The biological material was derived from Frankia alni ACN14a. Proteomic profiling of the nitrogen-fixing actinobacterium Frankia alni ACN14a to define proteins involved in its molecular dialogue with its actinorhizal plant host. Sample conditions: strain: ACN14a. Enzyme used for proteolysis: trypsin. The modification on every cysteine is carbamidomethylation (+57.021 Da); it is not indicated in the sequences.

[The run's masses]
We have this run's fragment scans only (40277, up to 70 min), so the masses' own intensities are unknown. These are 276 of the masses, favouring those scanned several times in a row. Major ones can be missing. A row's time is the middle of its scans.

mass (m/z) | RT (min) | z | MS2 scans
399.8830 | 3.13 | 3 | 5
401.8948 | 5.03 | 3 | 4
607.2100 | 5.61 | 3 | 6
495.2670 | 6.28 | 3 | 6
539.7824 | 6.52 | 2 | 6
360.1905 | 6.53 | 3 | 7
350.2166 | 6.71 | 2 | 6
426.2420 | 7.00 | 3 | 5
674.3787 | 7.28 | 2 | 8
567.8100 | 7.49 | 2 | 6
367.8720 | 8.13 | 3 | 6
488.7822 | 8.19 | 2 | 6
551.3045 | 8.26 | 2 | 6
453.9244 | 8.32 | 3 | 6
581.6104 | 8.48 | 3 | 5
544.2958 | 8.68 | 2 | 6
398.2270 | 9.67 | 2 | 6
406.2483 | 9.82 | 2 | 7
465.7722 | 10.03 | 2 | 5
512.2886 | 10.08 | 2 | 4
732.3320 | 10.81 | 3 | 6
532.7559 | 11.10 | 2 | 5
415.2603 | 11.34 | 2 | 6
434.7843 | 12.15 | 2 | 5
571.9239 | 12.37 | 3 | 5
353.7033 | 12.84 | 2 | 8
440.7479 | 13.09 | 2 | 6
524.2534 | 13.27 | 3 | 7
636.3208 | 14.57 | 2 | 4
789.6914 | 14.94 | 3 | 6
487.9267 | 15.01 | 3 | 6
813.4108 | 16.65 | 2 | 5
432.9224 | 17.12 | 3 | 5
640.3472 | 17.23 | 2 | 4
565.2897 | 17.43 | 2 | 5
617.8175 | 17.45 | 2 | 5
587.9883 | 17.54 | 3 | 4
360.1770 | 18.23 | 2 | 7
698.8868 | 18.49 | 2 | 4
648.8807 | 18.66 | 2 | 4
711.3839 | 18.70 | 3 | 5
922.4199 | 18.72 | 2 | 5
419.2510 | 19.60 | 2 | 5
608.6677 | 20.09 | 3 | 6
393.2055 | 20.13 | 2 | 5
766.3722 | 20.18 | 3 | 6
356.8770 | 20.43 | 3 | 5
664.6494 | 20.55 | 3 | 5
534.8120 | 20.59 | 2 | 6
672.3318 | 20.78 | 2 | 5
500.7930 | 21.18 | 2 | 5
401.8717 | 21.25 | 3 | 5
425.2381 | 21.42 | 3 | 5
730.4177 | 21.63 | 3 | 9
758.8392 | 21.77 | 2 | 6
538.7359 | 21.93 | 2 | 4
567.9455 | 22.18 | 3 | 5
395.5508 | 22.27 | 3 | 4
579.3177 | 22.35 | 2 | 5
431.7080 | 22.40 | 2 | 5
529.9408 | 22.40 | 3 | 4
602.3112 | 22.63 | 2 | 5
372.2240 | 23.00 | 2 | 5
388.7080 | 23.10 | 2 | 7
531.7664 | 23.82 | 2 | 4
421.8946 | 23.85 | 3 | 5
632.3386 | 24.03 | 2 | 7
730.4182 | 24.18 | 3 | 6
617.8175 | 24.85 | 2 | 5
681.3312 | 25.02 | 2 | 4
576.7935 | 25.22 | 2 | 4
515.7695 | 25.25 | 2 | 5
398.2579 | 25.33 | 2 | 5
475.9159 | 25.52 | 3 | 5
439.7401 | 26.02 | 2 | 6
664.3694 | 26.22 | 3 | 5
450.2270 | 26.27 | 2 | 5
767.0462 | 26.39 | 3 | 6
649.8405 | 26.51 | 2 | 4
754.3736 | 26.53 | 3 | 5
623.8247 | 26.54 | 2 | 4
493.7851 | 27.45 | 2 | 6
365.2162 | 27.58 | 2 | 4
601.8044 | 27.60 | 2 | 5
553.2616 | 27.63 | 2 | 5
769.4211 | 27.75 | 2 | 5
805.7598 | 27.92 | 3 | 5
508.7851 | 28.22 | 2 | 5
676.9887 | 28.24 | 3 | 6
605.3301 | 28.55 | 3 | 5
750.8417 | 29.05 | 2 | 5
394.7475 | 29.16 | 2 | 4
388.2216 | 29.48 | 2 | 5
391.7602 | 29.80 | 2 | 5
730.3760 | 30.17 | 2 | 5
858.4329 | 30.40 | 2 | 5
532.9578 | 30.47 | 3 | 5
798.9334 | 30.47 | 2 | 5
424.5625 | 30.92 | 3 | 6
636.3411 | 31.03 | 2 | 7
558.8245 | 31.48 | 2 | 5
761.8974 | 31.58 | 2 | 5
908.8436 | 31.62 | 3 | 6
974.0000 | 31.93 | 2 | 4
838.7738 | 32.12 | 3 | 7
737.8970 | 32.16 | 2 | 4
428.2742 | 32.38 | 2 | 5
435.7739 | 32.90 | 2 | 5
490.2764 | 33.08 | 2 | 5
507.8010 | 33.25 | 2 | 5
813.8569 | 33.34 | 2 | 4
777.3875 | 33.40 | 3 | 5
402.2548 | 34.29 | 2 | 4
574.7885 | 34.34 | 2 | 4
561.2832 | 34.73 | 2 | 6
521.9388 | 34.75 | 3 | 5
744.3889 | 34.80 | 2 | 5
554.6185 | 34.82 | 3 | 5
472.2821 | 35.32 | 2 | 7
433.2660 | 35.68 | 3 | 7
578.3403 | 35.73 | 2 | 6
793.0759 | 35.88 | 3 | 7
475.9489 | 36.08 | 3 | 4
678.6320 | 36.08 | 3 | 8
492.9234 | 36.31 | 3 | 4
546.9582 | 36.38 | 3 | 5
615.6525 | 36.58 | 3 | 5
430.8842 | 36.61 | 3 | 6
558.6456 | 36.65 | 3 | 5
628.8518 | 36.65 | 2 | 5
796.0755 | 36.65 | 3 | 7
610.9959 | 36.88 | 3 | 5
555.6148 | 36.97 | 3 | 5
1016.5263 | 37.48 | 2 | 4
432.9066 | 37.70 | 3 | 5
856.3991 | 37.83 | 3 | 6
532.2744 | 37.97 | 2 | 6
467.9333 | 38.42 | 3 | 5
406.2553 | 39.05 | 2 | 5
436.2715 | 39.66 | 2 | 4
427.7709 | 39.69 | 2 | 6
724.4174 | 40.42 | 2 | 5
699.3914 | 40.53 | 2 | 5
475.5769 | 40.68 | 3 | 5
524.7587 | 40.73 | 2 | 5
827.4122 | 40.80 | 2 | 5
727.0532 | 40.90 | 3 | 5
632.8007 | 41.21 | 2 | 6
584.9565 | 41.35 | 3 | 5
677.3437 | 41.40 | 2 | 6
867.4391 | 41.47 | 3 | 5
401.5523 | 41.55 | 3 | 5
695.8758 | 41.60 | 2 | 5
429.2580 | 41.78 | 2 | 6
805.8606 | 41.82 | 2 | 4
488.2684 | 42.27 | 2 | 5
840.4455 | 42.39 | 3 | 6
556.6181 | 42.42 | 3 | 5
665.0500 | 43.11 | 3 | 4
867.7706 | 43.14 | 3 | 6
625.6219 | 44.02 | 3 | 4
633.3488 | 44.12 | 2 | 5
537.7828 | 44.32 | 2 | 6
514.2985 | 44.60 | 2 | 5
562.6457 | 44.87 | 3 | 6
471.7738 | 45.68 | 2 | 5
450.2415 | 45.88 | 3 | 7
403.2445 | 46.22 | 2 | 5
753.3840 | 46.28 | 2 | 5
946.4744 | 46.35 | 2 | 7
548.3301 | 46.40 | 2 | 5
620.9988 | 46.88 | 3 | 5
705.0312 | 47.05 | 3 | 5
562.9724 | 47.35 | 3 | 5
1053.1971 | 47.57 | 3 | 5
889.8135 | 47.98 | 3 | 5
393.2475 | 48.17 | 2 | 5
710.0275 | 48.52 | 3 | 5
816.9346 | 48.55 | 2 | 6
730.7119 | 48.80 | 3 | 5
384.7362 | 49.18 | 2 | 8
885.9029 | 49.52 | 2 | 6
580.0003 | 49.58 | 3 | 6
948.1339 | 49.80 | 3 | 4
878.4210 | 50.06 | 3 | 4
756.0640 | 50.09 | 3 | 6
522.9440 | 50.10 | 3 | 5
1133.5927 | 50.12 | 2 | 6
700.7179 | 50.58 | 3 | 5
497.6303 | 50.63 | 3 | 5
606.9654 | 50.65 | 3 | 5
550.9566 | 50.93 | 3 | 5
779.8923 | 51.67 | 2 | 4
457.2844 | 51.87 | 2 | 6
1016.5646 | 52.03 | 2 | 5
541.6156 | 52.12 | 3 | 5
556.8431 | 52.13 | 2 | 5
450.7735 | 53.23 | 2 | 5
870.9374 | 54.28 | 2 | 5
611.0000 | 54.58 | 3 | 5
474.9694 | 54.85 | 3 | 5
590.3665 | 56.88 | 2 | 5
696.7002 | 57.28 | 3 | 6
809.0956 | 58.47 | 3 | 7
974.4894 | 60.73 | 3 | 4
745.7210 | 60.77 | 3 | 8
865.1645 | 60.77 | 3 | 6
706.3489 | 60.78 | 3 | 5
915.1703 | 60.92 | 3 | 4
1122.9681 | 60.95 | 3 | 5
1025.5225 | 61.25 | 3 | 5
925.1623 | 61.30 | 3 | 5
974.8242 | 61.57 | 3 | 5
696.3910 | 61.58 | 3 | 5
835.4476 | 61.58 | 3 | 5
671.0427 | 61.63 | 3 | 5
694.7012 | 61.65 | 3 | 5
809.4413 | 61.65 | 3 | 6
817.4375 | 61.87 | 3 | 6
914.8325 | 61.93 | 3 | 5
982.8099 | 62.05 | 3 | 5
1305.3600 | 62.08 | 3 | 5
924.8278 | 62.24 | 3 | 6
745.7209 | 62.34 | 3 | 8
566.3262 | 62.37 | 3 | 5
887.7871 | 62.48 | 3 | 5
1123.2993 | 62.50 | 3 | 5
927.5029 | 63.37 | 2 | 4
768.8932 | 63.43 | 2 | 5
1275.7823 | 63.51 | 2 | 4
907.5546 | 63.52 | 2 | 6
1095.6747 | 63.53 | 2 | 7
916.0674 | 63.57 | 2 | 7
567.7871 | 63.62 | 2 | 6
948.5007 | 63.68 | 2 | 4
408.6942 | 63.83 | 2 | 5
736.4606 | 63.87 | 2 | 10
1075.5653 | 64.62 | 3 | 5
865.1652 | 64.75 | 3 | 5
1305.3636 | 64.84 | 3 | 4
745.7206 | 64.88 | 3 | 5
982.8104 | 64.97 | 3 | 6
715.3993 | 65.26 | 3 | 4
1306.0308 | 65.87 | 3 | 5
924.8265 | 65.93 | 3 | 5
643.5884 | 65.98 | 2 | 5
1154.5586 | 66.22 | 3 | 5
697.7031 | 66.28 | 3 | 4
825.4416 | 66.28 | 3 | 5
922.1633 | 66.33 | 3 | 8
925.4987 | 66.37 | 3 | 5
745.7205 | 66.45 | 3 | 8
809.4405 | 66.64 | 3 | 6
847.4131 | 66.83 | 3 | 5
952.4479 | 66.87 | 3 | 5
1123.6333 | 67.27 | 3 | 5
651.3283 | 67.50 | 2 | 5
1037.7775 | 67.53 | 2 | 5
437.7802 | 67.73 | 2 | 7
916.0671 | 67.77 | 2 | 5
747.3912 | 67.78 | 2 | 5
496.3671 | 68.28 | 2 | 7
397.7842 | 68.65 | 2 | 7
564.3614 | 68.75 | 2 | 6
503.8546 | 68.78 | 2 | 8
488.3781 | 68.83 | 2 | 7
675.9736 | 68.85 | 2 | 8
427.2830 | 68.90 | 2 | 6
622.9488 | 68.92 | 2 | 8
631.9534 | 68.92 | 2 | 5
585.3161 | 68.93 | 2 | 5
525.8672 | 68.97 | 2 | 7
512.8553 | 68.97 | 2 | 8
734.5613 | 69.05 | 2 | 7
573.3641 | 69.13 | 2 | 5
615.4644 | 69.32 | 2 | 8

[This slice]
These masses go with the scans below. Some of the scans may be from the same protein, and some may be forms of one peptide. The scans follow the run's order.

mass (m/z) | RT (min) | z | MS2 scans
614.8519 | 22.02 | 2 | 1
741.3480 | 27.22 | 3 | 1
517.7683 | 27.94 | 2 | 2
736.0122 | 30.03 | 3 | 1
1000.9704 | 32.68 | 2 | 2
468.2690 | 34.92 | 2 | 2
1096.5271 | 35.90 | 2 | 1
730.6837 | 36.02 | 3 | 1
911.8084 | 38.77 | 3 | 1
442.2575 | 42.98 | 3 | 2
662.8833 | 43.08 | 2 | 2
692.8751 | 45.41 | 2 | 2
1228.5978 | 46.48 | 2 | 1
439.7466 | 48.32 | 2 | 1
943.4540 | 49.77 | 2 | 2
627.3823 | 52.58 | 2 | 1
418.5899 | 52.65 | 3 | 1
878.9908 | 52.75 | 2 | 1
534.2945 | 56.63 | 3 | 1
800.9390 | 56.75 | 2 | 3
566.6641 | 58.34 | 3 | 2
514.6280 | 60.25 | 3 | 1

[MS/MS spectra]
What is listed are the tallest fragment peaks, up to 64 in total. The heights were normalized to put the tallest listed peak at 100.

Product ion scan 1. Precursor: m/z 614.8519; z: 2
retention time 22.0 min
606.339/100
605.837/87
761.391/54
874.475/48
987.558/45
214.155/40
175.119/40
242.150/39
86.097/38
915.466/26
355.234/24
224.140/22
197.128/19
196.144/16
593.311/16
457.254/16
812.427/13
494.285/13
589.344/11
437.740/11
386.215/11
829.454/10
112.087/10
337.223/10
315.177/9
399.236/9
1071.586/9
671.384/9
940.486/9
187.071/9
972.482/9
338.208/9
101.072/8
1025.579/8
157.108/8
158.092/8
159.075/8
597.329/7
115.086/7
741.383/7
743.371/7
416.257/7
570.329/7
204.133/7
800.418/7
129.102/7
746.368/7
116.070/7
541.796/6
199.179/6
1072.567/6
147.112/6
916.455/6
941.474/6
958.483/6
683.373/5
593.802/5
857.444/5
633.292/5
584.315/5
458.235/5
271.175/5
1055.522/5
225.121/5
Ion assignments:
mz,ion
147.112,y1+
204.133,y2+
589.344,y5+
761.391,y7+
874.475,y8+
437.740,y8++
987.558,y9+
494.285,y9++
242.150,b2+
355.234,b3+
1025.579,b9+
541.796,b10++
129.102,y1-H2O+
743.371,y7-H2O+
857.444,y8-NH3+
224.140,b2-H2O+
225.121,b2-NH3+
337.223,b3-H2O+
338.208,b3-NH3+
101.072,a1+
214.155,a2+
606.339,precursor-NH3++
159.075,internal TG
386.215,internal RQT
86.097,L/I immonium
112.087,R-NH3 immonium
Proposed sequence: QLIIGDRQTGK
Assignment confidence: firm

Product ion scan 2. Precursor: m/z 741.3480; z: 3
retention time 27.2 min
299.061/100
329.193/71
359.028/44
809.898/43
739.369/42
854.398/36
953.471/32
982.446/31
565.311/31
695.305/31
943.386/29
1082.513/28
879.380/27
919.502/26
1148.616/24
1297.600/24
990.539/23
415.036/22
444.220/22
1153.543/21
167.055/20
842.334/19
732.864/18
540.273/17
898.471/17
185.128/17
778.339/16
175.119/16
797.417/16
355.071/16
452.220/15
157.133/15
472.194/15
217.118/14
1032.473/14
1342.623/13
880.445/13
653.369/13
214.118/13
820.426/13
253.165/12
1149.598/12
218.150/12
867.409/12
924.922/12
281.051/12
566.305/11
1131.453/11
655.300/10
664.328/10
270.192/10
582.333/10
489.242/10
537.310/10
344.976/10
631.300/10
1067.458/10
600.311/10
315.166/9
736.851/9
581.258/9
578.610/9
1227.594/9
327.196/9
Ion assignments:
mz,ion
218.150,y2+
452.220,y4+
581.258,y5+
695.305,y6+
842.334,y7+
943.386,y8+
472.194,y8++
1131.453,y10+
214.118,b2+
315.166,b3+
565.311,b5+
820.426,b8+
919.502,b9+
990.539,b10+
1148.616,b12+
631.300,y6-CH4SO+
778.339,y7-CH4SO+
566.305,b12-NH3++
Proposed sequence: VNTIHPTGVATGMTM[Oxidation]NESM[Oxidation]AK
Assignment confidence: firm

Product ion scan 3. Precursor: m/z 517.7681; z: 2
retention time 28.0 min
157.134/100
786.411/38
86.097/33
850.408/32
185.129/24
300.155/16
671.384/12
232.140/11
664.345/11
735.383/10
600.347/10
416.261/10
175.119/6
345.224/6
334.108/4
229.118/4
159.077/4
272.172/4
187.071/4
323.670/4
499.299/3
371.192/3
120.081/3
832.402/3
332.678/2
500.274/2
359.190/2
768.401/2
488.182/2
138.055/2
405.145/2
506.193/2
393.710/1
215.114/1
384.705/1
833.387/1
Ion assignments:
mz,ion
175.119,y1+
232.140,y2+
345.224,y3+
416.261,y4+
664.345,y6+
332.678,y6++
735.383,y7+
850.408,y8+
185.129,b2+
300.155,b3+
371.192,b4+
215.114,y2-NH3+
499.299,y5-H2O+
600.347,y6-CH4SO+
323.670,y6-H2O++
671.384,y7-CH4SO+
359.190,y7-H2O++
786.411,y8-CH4SO+
832.402,y8-H2O+
833.387,y8-NH3+
157.134,a2+
159.077,internal DA-CO
187.071,internal DA
229.118,internal ID
334.108,internal DAM[Oxidation]
86.097,L/I immonium
Proposed sequence: AIDAM[Oxidation]TAIGR
Assignment confidence: firm

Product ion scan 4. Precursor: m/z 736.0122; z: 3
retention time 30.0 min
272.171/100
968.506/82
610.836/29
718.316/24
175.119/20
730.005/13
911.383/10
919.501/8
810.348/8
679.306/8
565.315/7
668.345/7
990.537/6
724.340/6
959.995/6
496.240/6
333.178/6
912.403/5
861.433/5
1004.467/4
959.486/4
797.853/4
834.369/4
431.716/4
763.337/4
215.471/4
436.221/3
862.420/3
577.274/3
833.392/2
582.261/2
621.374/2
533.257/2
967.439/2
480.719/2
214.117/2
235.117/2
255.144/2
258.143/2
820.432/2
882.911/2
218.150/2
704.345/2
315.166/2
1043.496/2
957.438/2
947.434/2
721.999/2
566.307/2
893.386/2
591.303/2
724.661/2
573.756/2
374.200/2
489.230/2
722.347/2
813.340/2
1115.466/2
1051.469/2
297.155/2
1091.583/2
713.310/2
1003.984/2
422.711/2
Relative to scan 2, this peptide measures about 16.01 Da lighter. The peaks in common include scan 2's b2+, b3+, b5+, b8+, b9+, b10+ and y2+. Shifted by that mass: scan 2's y4+ to 436.221, y6+ to 679.306.
Ion assignments:
mz,ion
218.150,y2+
436.221,y4+
679.306,y6+
810.348,y7+
214.117,b2+
315.166,b3+
565.315,b5+
820.432,b8+
919.501,b9+
990.537,b10+
1091.583,b11+
893.386,y8-H2O+
713.310,y14-H2O++
297.155,b3-H2O+
730.005,precursor-H2O+++
Proposed sequence: VNTIHPTGVATGM[Oxidation]TMNESMAK
Assignment confidence: firm

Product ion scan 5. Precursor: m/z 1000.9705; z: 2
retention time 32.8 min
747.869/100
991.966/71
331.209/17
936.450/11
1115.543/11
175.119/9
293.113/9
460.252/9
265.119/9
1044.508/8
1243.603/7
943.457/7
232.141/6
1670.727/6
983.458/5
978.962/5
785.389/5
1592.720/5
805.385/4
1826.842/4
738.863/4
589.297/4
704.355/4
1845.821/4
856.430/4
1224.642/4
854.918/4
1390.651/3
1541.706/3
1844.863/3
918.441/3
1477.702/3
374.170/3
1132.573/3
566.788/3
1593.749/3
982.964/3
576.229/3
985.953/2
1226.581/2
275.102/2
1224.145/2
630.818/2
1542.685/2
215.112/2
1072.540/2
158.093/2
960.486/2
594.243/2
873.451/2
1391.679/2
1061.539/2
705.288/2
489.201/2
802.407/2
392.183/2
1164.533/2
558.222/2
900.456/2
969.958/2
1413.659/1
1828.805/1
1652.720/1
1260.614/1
Ion assignments:
mz,ion
175.119,y1+
232.141,y2+
331.209,y3+
460.252,y4+
589.297,y5+
802.407,y7+
873.451,y8+
960.486,y9+
1061.539,y10+
1132.573,y11+
566.788,y11++
1260.614,y12+
630.818,y12++
704.355,y13++
747.869,y14++
805.385,y15++
854.918,y16++
936.450,y17++
293.113,b2+
392.183,b3+
594.243,b5+
1541.706,b14+
1670.727,b15+
1826.842,b17+
158.093,y1-NH3+
215.112,y2-NH3+
785.389,y7-NH3+
856.430,y8-NH3+
943.457,y9-NH3+
1044.508,y10-NH3+
1115.543,y11-NH3+
1243.603,y12-NH3+
1477.702,y14-NH3+
738.863,y14-H2O++
1592.720,y15-NH3+
275.102,b2-H2O+
374.170,b3-H2O+
489.201,b4-H2O+
576.229,b5-H2O+
1652.720,b15-H2O+
265.119,a2+
991.966,precursor-H2O++
Proposed sequence: EYVDSFQATSAGREEVGR
Assignment confidence: firm

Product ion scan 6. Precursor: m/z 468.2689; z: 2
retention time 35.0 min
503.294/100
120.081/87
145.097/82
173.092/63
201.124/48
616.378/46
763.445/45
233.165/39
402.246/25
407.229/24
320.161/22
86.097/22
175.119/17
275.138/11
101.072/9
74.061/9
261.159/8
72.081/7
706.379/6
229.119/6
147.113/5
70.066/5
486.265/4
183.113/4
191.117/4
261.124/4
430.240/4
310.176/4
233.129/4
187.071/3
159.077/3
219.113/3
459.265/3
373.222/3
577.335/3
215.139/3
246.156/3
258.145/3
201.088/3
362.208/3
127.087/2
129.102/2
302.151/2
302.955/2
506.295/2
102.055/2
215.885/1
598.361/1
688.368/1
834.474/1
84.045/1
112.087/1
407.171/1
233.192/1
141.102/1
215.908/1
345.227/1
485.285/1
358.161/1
Ion assignments:
mz,ion
175.119,y1+
246.156,y2+
345.227,y3+
402.246,y4+
503.294,y5+
616.378,y6+
763.445,y7+
173.092,b2+
320.161,b3+
485.285,y5-H2O+
486.265,y5-NH3+
598.361,y6-H2O+
373.222,y7-H2O++
302.151,b3-H2O+
74.061,a1+
145.097,a2+
459.265,precursor-H2O++
159.077,internal TG
191.117,internal AF-CO
215.139,internal IT
219.113,internal AF
233.165,internal FI-CO
258.145,internal TGV
261.159,internal FI
362.208,internal FIT
72.081,V immonium
86.097,L/I immonium
112.087,R-NH3 immonium
120.081,F immonium
Proposed sequence: TAFITGVAR
Assignment confidence: firm

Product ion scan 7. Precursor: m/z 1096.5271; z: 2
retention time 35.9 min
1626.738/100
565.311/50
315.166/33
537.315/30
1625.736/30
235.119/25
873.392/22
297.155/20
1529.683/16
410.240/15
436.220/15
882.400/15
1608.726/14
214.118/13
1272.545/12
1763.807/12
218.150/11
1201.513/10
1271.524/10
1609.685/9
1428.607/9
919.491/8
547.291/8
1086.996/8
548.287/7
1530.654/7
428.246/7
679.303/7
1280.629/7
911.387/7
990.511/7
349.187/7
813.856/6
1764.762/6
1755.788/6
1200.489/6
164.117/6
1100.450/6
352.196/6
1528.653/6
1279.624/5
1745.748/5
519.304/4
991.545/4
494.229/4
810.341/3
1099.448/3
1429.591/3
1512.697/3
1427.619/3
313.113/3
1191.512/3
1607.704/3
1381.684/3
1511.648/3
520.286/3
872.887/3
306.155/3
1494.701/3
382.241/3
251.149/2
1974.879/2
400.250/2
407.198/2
Ion assignments:
mz,ion
218.150,y2+
349.187,y3+
436.220,y4+
679.303,y6+
810.341,y7+
911.387,y8+
1099.448,y10+
1200.489,y11+
1271.524,y12+
1427.619,y14+
1528.653,y15+
1625.736,y16+
214.118,b2+
315.166,b3+
428.246,b4+
565.311,b5+
919.491,b9+
990.511,b10+
1279.624,b13+
1511.648,y15-NH3+
1607.704,y16-H2O+
1745.748,y17-NH3+
872.887,y17-H2O++
873.392,y17-NH3++
297.155,b3-H2O+
410.240,b4-H2O+
547.291,b5-H2O+
548.287,b5-NH3+
1494.701,b15-NH3+
1608.726,b16-NH3+
400.250,a4+
1086.996,precursor-NH3++
235.119,internal HP
251.149,internal IH
352.196,internal TIH
1100.450,y10+ isotope
1280.629,b13+ isotope
1626.738,y16+ isotope
Proposed sequence: VNTIHPTGVATGMTMNESMAK via the M+2 peak
Assignment confidence: firm

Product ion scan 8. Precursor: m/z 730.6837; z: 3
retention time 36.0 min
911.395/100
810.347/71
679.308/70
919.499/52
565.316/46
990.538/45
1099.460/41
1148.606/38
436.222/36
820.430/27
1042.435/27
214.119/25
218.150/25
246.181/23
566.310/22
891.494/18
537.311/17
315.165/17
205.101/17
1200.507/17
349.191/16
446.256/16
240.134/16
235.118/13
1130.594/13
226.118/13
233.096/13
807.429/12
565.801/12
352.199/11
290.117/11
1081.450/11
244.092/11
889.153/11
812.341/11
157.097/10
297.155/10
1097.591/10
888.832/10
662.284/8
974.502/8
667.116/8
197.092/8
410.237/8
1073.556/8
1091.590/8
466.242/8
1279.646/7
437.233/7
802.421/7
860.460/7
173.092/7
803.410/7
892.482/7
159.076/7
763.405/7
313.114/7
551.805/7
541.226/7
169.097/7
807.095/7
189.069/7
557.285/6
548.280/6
Against scan 4, this peptide measures about 15.99 Da lighter. Shared peaks include scan 4's b8+, b9+, b10+, b11+, y2+, y4+, y6+ and y7+.
Ion assignments:
mz,ion
218.150,y2+
349.191,y3+
436.222,y4+
679.308,y6+
810.347,y7+
911.395,y8+
1042.435,y9+
1099.460,y10+
1200.507,y11+
214.119,b2+
315.165,b3+
763.405,b7+
820.430,b8+
919.499,b9+
990.538,b10+
1091.590,b11+
1148.606,b12+
1279.646,b13+
662.284,y6-NH3+
1081.450,y10-H2O+
541.226,y10-H2O++
197.092,b2-NH3+
297.155,b3-H2O+
410.237,b4-H2O+
548.280,b5-NH3+
802.421,b8-H2O+
803.410,b8-NH3+
1130.594,b12-H2O+
565.801,b12-H2O++
157.097,internal GV
159.076,internal TG
173.092,internal AT
189.069,internal GM
205.101,internal MT-CO
233.096,internal MT
235.118,internal HP
244.092,internal NE
290.117,internal TGM
352.199,internal TIH
466.242,internal NTIH
Proposed sequence: VNTIHPTGVATGMTMNESMAK
Assignment confidence: firm

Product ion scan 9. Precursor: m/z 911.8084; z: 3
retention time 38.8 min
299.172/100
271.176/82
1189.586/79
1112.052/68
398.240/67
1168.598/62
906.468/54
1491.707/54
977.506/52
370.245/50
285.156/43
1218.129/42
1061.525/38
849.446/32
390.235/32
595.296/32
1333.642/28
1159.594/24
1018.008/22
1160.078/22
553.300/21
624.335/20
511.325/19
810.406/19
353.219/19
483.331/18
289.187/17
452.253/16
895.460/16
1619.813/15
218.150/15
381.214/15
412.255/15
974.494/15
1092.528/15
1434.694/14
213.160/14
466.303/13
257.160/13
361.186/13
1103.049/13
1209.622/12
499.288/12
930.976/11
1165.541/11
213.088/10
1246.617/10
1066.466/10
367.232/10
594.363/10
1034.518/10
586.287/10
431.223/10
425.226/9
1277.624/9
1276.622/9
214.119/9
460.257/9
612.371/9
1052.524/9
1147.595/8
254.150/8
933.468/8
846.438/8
Ion assignments:
mz,ion
218.150,y2+
289.187,y3+
390.235,y4+
553.300,y5+
624.335,y6+
849.446,y8+
425.226,y8++
906.468,y9+
977.506,y10+
1092.528,y11+
1189.586,y12+
595.296,y12++
1276.622,y13+
1333.642,y14+
1434.694,y15+
1491.707,y16+
1619.813,y17+
810.406,y17++
895.460,y19++
930.976,y20++
974.494,y21++
1018.008,y22++
1061.525,y23++
1112.052,y24++
1168.598,y25++
1218.129,y26++
299.172,b4+
398.240,b5+
511.325,b6+
612.371,b7+
271.176,y3-H2O+
586.287,y12-H2O++
1052.524,y23-H2O++
1103.049,y24-H2O++
1159.594,y25-H2O++
1160.078,y25-NH3++
1209.622,y26-NH3++
594.363,b7-H2O+
370.245,a5+
483.331,a6+
213.088,internal PD
213.160,internal IV
1277.624,y13+ isotope
Proposed sequence: GGAIVLTSSSAGLKGTGSPDAGPQAYTAAK
Assignment confidence: firm

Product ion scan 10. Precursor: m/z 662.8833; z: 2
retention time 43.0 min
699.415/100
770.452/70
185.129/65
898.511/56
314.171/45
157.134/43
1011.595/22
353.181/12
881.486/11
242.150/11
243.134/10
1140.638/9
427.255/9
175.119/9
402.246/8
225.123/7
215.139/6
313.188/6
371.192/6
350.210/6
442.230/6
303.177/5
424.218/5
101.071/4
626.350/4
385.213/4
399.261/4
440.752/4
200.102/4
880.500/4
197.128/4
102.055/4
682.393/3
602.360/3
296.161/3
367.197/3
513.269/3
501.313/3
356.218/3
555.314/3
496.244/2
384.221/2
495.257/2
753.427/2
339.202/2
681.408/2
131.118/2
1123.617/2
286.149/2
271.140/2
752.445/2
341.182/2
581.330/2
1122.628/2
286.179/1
Ion assignments:
mz,ion
175.119,y1+
303.177,y2+
402.246,y3+
501.313,y4+
602.360,y5+
699.415,y6+
350.210,y6++
770.452,y7+
898.511,y8+
1011.595,y9+
1140.638,y10+
185.129,b2+
314.171,b3+
427.255,b4+
555.314,b5+
626.350,b6+
286.149,y2-NH3+
681.408,y6-H2O+
682.393,y6-NH3+
752.445,y7-H2O+
753.427,y7-NH3+
880.500,y8-H2O+
881.486,y8-NH3+
440.752,y8-H2O++
1122.628,y10-H2O+
1123.617,y10-NH3+
296.161,b3-H2O+
157.134,a2+
286.179,a3+
399.261,a4+
200.102,internal QA
215.139,internal LE-CO
225.123,internal LE-H2O
242.150,internal LQ
243.134,internal LE
313.188,internal LQA
353.181,internal ELQ-H2O
356.218,internal LEL
371.192,internal ELQ
442.230,internal ELQA
101.071,Q immonium
102.055,E immonium
Proposed sequence: ALELQAPTVVQR
Assignment confidence: firm

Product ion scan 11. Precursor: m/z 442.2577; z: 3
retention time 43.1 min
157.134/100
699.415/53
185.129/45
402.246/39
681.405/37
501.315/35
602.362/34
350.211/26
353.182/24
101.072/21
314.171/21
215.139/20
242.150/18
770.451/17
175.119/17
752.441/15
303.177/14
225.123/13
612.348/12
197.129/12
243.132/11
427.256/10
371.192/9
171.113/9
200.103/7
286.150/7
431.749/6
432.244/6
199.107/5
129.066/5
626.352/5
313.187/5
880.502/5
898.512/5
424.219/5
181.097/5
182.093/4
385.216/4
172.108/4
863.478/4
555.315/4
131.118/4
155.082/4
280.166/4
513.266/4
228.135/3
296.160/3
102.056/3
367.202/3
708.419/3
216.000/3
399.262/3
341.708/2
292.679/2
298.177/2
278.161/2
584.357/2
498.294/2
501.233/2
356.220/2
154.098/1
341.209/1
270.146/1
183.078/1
The same neutral mass as scan 10, in a different charge state and at about the same time. Recurring here: that scan's y2+, y3+, y4+, y5+, y6+, y6++, y7+ and y8+.
Ion assignments:
mz,ion
175.119,y1+
303.177,y2+
402.246,y3+
501.315,y4+
602.362,y5+
699.415,y6+
350.211,y6++
770.451,y7+
898.512,y8+
185.129,b2+
314.171,b3+
427.256,b4+
555.315,b5+
626.352,b6+
286.150,y2-NH3+
385.216,y3-NH3+
584.357,y5-H2O+
292.679,y5-H2O++
681.405,y6-H2O+
341.209,y6-H2O++
752.441,y7-H2O+
880.502,y8-H2O+
296.160,b3-H2O+
157.134,a2+
399.262,a4+
171.113,internal PT-CO
172.108,internal QA-CO
181.097,internal PT-H2O
199.107,internal PT
200.103,internal QA
215.139,internal LE-CO
225.123,internal LE-H2O
228.135,internal VQ
242.150,internal LQ
243.132,internal LE
270.146,internal APT
280.166,internal PTV-H2O
298.177,internal PTV
313.187,internal LQA
353.182,internal ELQ-H2O
356.220,internal LEL
371.192,internal ELQ
101.072,Q immonium
102.056,E immonium
Proposed sequence: ALELQAPTVVQR
Assignment confidence: firm

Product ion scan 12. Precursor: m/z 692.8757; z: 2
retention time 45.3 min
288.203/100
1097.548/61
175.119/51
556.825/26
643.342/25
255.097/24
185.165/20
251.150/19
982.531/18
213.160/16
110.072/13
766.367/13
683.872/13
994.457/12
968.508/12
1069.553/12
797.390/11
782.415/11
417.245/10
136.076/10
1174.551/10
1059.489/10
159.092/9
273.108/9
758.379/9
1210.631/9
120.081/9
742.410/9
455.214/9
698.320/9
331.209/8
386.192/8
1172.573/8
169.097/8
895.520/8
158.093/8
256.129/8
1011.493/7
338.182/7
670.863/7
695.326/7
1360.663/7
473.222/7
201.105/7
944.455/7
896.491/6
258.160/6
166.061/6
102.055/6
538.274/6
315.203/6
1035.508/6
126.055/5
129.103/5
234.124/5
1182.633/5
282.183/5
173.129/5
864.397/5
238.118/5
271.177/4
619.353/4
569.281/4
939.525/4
Ion assignments:
mz,ion
175.119,y1+
288.203,y2+
417.245,y3+
643.342,y5+
556.825,y9++
273.108,b2+
386.192,b3+
473.222,b4+
742.410,b6+
968.508,b8+
1097.548,b9+
1210.631,b10+
158.093,y1-NH3+
271.177,y2-NH3+
782.415,y6-NH3+
982.531,y8-NH3+
255.097,b2-H2O+
455.214,b4-H2O+
1069.553,a9+
1182.633,a10+
683.872,precursor-H2O++
102.055,E immonium
Proposed sequence: [Acetyl]-TELSIRPEEIR
Assignment confidence: firm

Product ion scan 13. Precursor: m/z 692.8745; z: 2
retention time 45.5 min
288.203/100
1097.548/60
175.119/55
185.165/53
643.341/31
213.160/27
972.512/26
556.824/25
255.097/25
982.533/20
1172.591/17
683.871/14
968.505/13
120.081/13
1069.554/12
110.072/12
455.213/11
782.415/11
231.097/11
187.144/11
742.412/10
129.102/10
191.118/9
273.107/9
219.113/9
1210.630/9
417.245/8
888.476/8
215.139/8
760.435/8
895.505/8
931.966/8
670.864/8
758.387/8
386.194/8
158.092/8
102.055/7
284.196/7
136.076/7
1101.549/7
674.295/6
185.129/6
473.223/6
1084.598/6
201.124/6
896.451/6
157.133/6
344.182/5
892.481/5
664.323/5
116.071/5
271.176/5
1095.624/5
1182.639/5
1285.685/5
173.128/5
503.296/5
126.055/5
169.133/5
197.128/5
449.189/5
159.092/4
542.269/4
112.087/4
Same precursor as scan 12 and at about the same time. Recurring here: scan 12's b8+, b9+, b10+, y1+, y2+, y3+, y5+ and y9++.
Ion assignments:
mz,ion
175.119,y1+
288.203,y2+
417.245,y3+
643.341,y5+
556.824,y9++
273.107,b2+
386.194,b3+
473.223,b4+
742.412,b6+
968.505,b8+
1097.548,b9+
1210.630,b10+
158.092,y1-NH3+
271.176,y2-NH3+
782.415,y6-NH3+
895.505,y7-NH3+
982.533,y8-NH3+
1095.624,y9-NH3+
255.097,b2-H2O+
455.213,b4-H2O+
116.071,a1+
1069.554,a9+
1182.639,a10+
683.871,precursor-H2O++
173.128,internal LS-CO
201.124,internal LS
102.055,E immonium
112.087,R-NH3 immonium
Proposed sequence: [Acetyl]-TELSIRPEEIR
Assignment confidence: firm

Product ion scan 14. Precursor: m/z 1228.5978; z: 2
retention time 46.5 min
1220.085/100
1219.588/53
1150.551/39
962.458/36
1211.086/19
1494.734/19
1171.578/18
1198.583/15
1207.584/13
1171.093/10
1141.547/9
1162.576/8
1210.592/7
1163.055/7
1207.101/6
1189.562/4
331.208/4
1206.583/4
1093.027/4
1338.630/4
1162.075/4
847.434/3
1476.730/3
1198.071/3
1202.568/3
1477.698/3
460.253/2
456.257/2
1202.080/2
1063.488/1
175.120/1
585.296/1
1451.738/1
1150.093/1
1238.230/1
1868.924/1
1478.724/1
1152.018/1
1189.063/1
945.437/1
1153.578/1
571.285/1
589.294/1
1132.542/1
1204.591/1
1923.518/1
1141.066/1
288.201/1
Compared with scan 5, this peptide measures about 455.25 Da heavier. The peaks in common include that scan's y1+, y3+, y4+ and y5+. Shifted by that mass: scan 5's b3+ to 847.434 (b7+ here).
Ion assignments:
mz,ion
175.120,y1+
331.208,y3+
460.253,y4+
589.294,y5+
1494.734,y14+
1171.093,y21++
456.257,b4+
585.296,b5+
847.434,b7+
962.458,b8+
1063.488,b19++
1141.547,b21++
571.285,y5-H2O+
1476.730,y14-H2O+
1477.698,y14-NH3+
1162.075,y21-H2O++
1162.576,y21-NH3++
945.437,b8-NH3+
1132.542,b21-H2O++
1219.588,precursor-H2O++
1220.085,precursor-NH3++
Proposed sequence: DALREYVDSFQATSAGREEVGR
Assignment confidence: good

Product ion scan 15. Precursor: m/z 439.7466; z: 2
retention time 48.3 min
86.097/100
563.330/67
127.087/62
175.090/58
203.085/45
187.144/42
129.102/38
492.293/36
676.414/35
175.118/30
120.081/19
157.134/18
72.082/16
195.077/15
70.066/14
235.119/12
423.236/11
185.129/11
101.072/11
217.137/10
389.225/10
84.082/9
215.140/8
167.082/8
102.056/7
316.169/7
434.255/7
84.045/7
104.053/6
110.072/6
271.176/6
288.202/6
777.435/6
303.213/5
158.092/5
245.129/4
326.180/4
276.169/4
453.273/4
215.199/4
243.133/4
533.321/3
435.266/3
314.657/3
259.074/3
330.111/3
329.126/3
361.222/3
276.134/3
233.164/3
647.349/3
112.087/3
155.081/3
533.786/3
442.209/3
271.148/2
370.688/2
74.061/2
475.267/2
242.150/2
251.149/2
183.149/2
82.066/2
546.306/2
Ion assignments:
mz,ion
175.118,y1+
288.202,y2+
492.293,y4+
563.330,y5+
676.414,y6+
203.085,b2+
316.169,b3+
158.092,y1-NH3+
271.176,y2-NH3+
475.267,y4-NH3+
546.306,y5-NH3+
175.090,a2+
157.134,internal IA-CO
185.129,internal IA
242.150,internal IAG
276.134,internal AGF
86.097,L/I immonium
104.053,M immonium
112.087,R-NH3 immonium
120.081,F immonium
Proposed sequence: AMIAGFLR
Assignment confidence: good

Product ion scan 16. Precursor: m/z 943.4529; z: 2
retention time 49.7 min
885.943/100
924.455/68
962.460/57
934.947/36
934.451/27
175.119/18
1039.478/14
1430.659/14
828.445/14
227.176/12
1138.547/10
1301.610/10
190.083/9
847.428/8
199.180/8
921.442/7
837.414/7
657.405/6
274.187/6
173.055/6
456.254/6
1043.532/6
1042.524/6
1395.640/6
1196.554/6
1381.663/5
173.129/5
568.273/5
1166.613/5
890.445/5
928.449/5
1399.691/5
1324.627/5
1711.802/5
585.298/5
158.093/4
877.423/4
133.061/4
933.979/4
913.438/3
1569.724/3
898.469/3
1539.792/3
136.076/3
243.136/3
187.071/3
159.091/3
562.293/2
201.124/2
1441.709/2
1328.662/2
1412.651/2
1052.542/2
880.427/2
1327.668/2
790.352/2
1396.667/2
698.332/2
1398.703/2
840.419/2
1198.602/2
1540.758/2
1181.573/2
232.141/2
Against scan 14, this peptide measures about 570.29 Da lighter. The peaks in common include that scan's b4+, b5+, b7+, b8+ and y1+. Moved by the same mass, divided by the ion's charge: that scan's y14+ to 924.455 (y9+ here), y21++ to 885.943 (y16++ here).
Ion assignments:
mz,ion
175.119,y1+
232.141,y2+
562.293,y6+
837.414,y8+
924.455,y9+
1039.478,y10+
1138.547,y11+
1301.610,y12+
1430.659,y13+
885.943,y16++
187.071,b2+
456.254,b4+
585.298,b5+
847.428,b7+
962.460,b8+
1196.554,b10+
1324.627,b11+
1395.640,b12+
698.332,b12++
1711.802,b16+
158.093,y1-NH3+
1412.651,y13-H2O+
1569.724,y14-NH3+
877.423,y16-NH3++
568.273,b5-NH3+
934.451,precursor-H2O++
934.947,precursor-NH3++
136.076,Y immonium
Proposed sequence: DALREYVDSFQATSAGR
Assignment confidence: firm

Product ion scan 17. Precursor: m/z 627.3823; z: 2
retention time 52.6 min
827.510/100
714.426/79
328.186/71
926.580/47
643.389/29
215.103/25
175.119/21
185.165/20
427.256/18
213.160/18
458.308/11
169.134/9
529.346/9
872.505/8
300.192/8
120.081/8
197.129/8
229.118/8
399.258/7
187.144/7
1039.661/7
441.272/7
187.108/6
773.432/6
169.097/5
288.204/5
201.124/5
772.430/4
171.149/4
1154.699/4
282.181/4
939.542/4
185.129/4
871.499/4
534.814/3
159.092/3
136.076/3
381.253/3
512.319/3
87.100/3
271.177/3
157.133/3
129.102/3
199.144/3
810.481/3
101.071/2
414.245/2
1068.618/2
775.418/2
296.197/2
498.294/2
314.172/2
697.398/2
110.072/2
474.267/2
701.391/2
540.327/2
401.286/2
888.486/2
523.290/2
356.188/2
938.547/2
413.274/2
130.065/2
Ion assignments:
mz,ion
175.119,y1+
288.204,y2+
401.286,y3+
458.308,y4+
529.346,y5+
643.389,y6+
714.426,y7+
827.510,y8+
926.580,y9+
1039.661,y10+
1154.699,y11+
215.103,b2+
328.186,b3+
427.256,b4+
271.177,y2-NH3+
512.319,y5-NH3+
697.398,y7-NH3+
810.481,y8-NH3+
187.108,a2+
300.192,a3+
399.258,a4+
157.133,internal IA-CO
185.129,internal IA
185.165,internal IV-CO
201.124,internal DI-CO
213.160,internal IV
229.118,internal DI
441.272,internal DIVI
Proposed sequence: VDIVIANAGIIR
Assignment confidence: firm

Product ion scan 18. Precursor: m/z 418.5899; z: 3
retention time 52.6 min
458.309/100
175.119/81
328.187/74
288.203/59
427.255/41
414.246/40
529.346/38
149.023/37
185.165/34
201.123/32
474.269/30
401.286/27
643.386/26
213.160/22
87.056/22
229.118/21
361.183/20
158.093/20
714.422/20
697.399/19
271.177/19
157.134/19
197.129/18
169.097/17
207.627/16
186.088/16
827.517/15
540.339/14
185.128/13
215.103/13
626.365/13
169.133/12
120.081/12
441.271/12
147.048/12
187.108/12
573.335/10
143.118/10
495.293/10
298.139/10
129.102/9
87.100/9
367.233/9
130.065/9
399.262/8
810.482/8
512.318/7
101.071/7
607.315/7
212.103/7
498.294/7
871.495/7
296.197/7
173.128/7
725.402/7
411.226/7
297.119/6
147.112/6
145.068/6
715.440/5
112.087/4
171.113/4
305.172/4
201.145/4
Same neutral mass as scan 17, in a different charge state and at about the same time. Shared peaks include scan 17's y1+, y2+, y3+, y4+, y5+, y6+, y7+ and y8+.
Ion assignments:
mz,ion
175.119,y1+
288.203,y2+
401.286,y3+
201.145,y3++
458.309,y4+
529.346,y5+
643.386,y6+
714.422,y7+
827.517,y8+
215.103,b2+
328.187,b3+
427.255,b4+
540.339,b5+
158.093,y1-NH3+
271.177,y2-NH3+
512.318,y5-NH3+
626.365,y6-NH3+
697.399,y7-NH3+
810.482,y8-NH3+
187.108,a2+
399.262,a4+
143.118,internal GI-CO
157.134,internal IA-CO
171.113,internal GI
185.128,internal IA
185.165,internal IV-CO
186.088,internal AN
201.123,internal DI-CO
213.160,internal IV
229.118,internal DI
441.271,internal DIVI
87.056,N immonium
112.087,R-NH3 immonium
Proposed sequence: VDIVIANAGIIR
Assignment confidence: firm

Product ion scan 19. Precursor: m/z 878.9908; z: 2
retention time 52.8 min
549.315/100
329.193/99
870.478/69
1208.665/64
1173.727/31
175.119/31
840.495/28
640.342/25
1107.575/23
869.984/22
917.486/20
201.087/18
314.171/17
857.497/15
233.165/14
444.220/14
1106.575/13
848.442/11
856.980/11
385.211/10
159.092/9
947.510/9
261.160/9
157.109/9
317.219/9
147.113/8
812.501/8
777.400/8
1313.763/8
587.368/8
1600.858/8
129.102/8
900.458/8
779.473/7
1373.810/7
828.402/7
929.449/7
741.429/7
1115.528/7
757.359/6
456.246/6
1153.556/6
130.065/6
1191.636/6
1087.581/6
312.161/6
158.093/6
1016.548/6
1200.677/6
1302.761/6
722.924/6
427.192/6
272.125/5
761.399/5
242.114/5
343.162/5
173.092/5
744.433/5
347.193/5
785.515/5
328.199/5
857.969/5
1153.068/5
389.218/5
Ion assignments:
mz,ion
175.119,y1+
549.315,y5+
917.486,y9+
1016.548,y10+
1087.581,y11+
1200.677,y12+
1313.763,y13+
1600.858,y16+
444.220,b4+
741.429,b7+
840.495,b8+
1208.665,b12+
157.109,y1-H2O+
158.093,y1-NH3+
328.199,y3-NH3+
900.458,y9-NH3+
427.192,b4-NH3+
1191.636,b12-NH3+
812.501,a8+
869.984,precursor-H2O++
870.478,precursor-NH3++
233.165,internal FL-CO
261.160,internal FL
272.125,internal VGD
Proposed sequence: RTGEILAVPVGDGFLGR
Assignment confidence: firm

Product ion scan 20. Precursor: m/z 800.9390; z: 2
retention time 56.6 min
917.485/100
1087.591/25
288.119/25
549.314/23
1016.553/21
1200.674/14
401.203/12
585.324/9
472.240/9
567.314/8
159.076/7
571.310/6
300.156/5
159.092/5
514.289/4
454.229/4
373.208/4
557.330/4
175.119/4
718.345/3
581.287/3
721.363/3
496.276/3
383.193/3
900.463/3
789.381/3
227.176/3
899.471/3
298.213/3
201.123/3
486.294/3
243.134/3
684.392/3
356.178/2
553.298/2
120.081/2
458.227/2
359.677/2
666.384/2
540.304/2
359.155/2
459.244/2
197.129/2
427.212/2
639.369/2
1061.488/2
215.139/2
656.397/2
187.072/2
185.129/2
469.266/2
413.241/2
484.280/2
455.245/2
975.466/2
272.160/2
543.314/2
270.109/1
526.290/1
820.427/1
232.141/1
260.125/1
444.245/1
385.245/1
Relative to scan 19, the neutral mass is about 156.10 Da lighter. The peaks in common include that scan's y1+, y5+, y9+, y10+, y11+ and y12+. Shifted by that mass: scan 19's b4+ to 288.119 (b3+ here), b7+ to 585.324 (b6+ here), b8+ to 684.392 (b7+ here).
Ion assignments:
mz,ion
175.119,y1+
232.141,y2+
549.314,y5+
721.363,y7+
820.427,y8+
917.485,y9+
459.244,y9++
1016.553,y10+
1087.591,y11+
1200.674,y12+
159.076,b2+
288.119,b3+
401.203,b4+
514.289,b5+
585.324,b6+
684.392,b7+
899.471,y9-H2O+
900.463,y9-NH3+
270.109,b3-H2O+
383.193,b4-H2O+
496.276,b5-H2O+
567.314,b6-H2O+
666.384,b7-H2O+
260.125,a3+
373.208,a4+
486.294,a5+
557.330,a6+
656.397,a7+
185.129,internal LA
187.072,internal GE
197.129,internal VP
215.139,internal EI-CO
227.176,internal IL
243.134,internal EI
298.213,internal ILA
300.156,internal GEI
413.241,internal GEIL
120.081,F immonium
Proposed sequence: TGEILAVPVGDGFLGR
Assignment confidence: firm

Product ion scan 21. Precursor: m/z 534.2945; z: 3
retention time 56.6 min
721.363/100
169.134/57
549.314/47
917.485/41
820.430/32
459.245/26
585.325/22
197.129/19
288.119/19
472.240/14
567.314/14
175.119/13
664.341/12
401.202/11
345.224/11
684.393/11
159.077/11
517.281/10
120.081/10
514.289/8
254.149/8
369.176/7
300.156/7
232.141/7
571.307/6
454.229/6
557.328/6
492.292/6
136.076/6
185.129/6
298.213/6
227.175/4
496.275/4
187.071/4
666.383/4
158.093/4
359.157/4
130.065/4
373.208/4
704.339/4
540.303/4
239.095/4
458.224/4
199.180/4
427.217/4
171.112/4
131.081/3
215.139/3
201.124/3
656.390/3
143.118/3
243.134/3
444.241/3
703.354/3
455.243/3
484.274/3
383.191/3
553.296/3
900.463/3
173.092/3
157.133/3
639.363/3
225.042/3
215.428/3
Same neutral mass as scan 20, at another charge and at about the same time. Recurring here: scan 20's b7+, y1+, y2+, y5+, y7+, y8+, y9+ and y9++.
Ion assignments:
mz,ion
175.119,y1+
232.141,y2+
345.224,y3+
492.292,y4+
549.314,y5+
664.341,y6+
721.363,y7+
820.430,y8+
917.485,y9+
459.245,y9++
159.077,b2+
288.119,b3+
401.202,b4+
514.289,b5+
585.325,b6+
684.393,b7+
158.093,y1-NH3+
703.354,y7-H2O+
704.339,y7-NH3+
900.463,y9-NH3+
383.191,b4-H2O+
496.275,b5-H2O+
567.314,b6-H2O+
666.383,b7-H2O+
131.081,a2+
373.208,a4+
557.328,a6+
143.118,internal AV-CO
157.133,internal LA-CO
169.134,internal VP-CO
171.112,internal AV
185.129,internal LA
187.071,internal GE
197.129,internal VP
199.180,internal IL-CO
215.139,internal EI-CO
227.175,internal IL
243.134,internal EI
254.149,internal PVG
298.213,internal ILA
300.156,internal GEI
369.176,internal PVGD
120.081,F immonium
Proposed sequence: TGEILAVPVGDGFLGR
Assignment confidence: firm

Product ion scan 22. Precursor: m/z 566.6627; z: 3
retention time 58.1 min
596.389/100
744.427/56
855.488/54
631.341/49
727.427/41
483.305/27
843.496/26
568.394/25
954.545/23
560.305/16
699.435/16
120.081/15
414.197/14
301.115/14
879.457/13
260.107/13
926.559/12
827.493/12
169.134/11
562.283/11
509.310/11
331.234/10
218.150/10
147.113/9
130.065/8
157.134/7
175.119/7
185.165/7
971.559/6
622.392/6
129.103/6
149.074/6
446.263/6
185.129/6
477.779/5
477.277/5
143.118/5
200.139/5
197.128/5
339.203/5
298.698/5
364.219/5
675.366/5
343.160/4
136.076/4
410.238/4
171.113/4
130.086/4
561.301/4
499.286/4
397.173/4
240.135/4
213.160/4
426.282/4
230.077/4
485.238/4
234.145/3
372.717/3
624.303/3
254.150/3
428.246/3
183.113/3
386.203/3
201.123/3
Ion assignments:
mz,ion
147.113,y1+
218.150,y2+
331.234,y3+
446.263,y4+
560.305,y5+
631.341,y6+
744.427,y7+
372.717,y7++
843.496,y8+
971.559,y9+
426.282,b4+
483.305,b5+
596.389,b6+
298.698,b6++
727.427,b7+
364.219,b7++
855.488,b8+
428.246,b8++
477.779,b9++
129.103,y1-H2O+
130.086,y1-NH3+
200.139,y2-H2O+
201.123,y2-NH3+
477.277,y9-H2O++
675.366,b13-H2O++
568.394,a6+
699.435,a7+
827.493,a8+
143.118,internal GL-CO
157.134,internal LA-CO
171.113,internal GL
185.129,internal LA
185.165,internal LV-CO
213.160,internal LV
230.077,internal ND
260.107,internal MQ
301.115,internal AND
343.160,internal NDL
414.197,internal LAND
Proposed sequence: RGLVGLMQVLANDLAK
Assignment confidence: firm

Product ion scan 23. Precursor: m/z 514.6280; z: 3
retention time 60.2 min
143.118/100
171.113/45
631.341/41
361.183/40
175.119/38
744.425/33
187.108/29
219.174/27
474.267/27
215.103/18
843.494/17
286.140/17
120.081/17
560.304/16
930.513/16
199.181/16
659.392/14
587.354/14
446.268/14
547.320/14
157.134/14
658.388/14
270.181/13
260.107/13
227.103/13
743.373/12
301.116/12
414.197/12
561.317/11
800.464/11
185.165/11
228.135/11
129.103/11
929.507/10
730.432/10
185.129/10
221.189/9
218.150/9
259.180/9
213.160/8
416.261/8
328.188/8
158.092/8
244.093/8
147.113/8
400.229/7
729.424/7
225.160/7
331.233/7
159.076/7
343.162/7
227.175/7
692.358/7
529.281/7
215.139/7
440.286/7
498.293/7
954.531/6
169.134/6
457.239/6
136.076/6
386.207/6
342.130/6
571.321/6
Relative to scan 22, this peptide measures about 156.10 Da lighter. Recurring here: scan 22's y1+, y2+, y3+, y5+, y6+, y7+ and y8+. Shifted by that mass: that scan's b4+ to 270.181 (b3+ here), b6+ to 440.286 (b5+ here).
Ion assignments:
mz,ion
147.113,y1+
218.150,y2+
331.233,y3+
560.304,y5+
631.341,y6+
744.425,y7+
843.494,y8+
171.113,b2+
270.181,b3+
440.286,b5+
129.103,y1-H2O+
954.531,y9-NH3+
143.118,a2+
301.116,internal AND
343.162,internal NDL
414.197,internal LAND
Proposed sequence: GLVGLMQVLANDLAK
Assignment confidence: firm

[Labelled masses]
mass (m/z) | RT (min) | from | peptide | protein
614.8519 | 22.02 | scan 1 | QLIIGDRQTGK | atpA
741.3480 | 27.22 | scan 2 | VNTIHPTGVATGMTM[Oxidation]NESM[Oxidation]AK | Dehydrogenase (Q0RTR6)
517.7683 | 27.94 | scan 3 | AIDAM[Oxidation]TAIGR | atpA
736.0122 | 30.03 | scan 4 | VNTIHPTGVATGM[Oxidation]TMNESMAK | Dehydrogenase (Q0RTR6)
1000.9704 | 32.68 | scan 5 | EYVDSFQATSAGREEVGR | atpA
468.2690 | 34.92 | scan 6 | TAFITGVAR | Dehydrogenase (Q0RTR6)
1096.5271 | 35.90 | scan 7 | VNTIHPTGVATGMTMNESMAK via the M+2 peak | Dehydrogenase (Q0RTR6)
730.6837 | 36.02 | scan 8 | VNTIHPTGVATGMTMNESMAK | Dehydrogenase (Q0RTR6)
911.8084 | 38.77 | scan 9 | GGAIVLTSSSAGLKGTGSPDAGPQAYTAAK | Dehydrogenase (Q0RTR6)
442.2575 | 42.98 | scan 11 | ALELQAPTVVQR | atpA
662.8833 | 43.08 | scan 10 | ALELQAPTVVQR | atpA
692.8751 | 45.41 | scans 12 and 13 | [Acetyl]-TELSIRPEEIR | atpA
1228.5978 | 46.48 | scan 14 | DALREYVDSFQATSAGREEVGR | atpA
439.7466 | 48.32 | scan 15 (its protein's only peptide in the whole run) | AMIAGFLR | TetR family transcriptional regulator (Q0RPC8) (rests on one peptide)
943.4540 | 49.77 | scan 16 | DALREYVDSFQATSAGR | atpA
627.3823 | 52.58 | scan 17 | VDIVIANAGIIR | Dehydrogenase (Q0RTR6)
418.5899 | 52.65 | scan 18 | VDIVIANAGIIR | Dehydrogenase (Q0RTR6)
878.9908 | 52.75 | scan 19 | RTGEILAVPVGDGFLGR | atpA
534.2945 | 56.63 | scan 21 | TGEILAVPVGDGFLGR | atpA
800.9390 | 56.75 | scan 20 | TGEILAVPVGDGFLGR | atpA
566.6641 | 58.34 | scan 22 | RGLVGLMQVLANDLAK | Dehydrogenase (Q0RTR6)
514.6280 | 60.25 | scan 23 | GLVGLMQVLANDLAK | Dehydrogenase (Q0RTR6)

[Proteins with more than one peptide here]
- Scans 1, 3, 5, 10, 11, 12, 13, 14, 16, 19, 20 and 21: 9 peptides of ATP synthase subunit alpha (atpA, Q0RDB2). These scans cover residues 2-34, 94-110, 132-143, 156-165 and 169-179 of its 552 residues.
- Scans 2, 4, 6, 7, 8, 9, 17, 18, 22 and 23: 6 peptides of Dehydrogenase (FRAAL0356, Q0RTR6). These scans cover residues 36-44, 124-135, 174-219 and 224-244 of its 299 residues.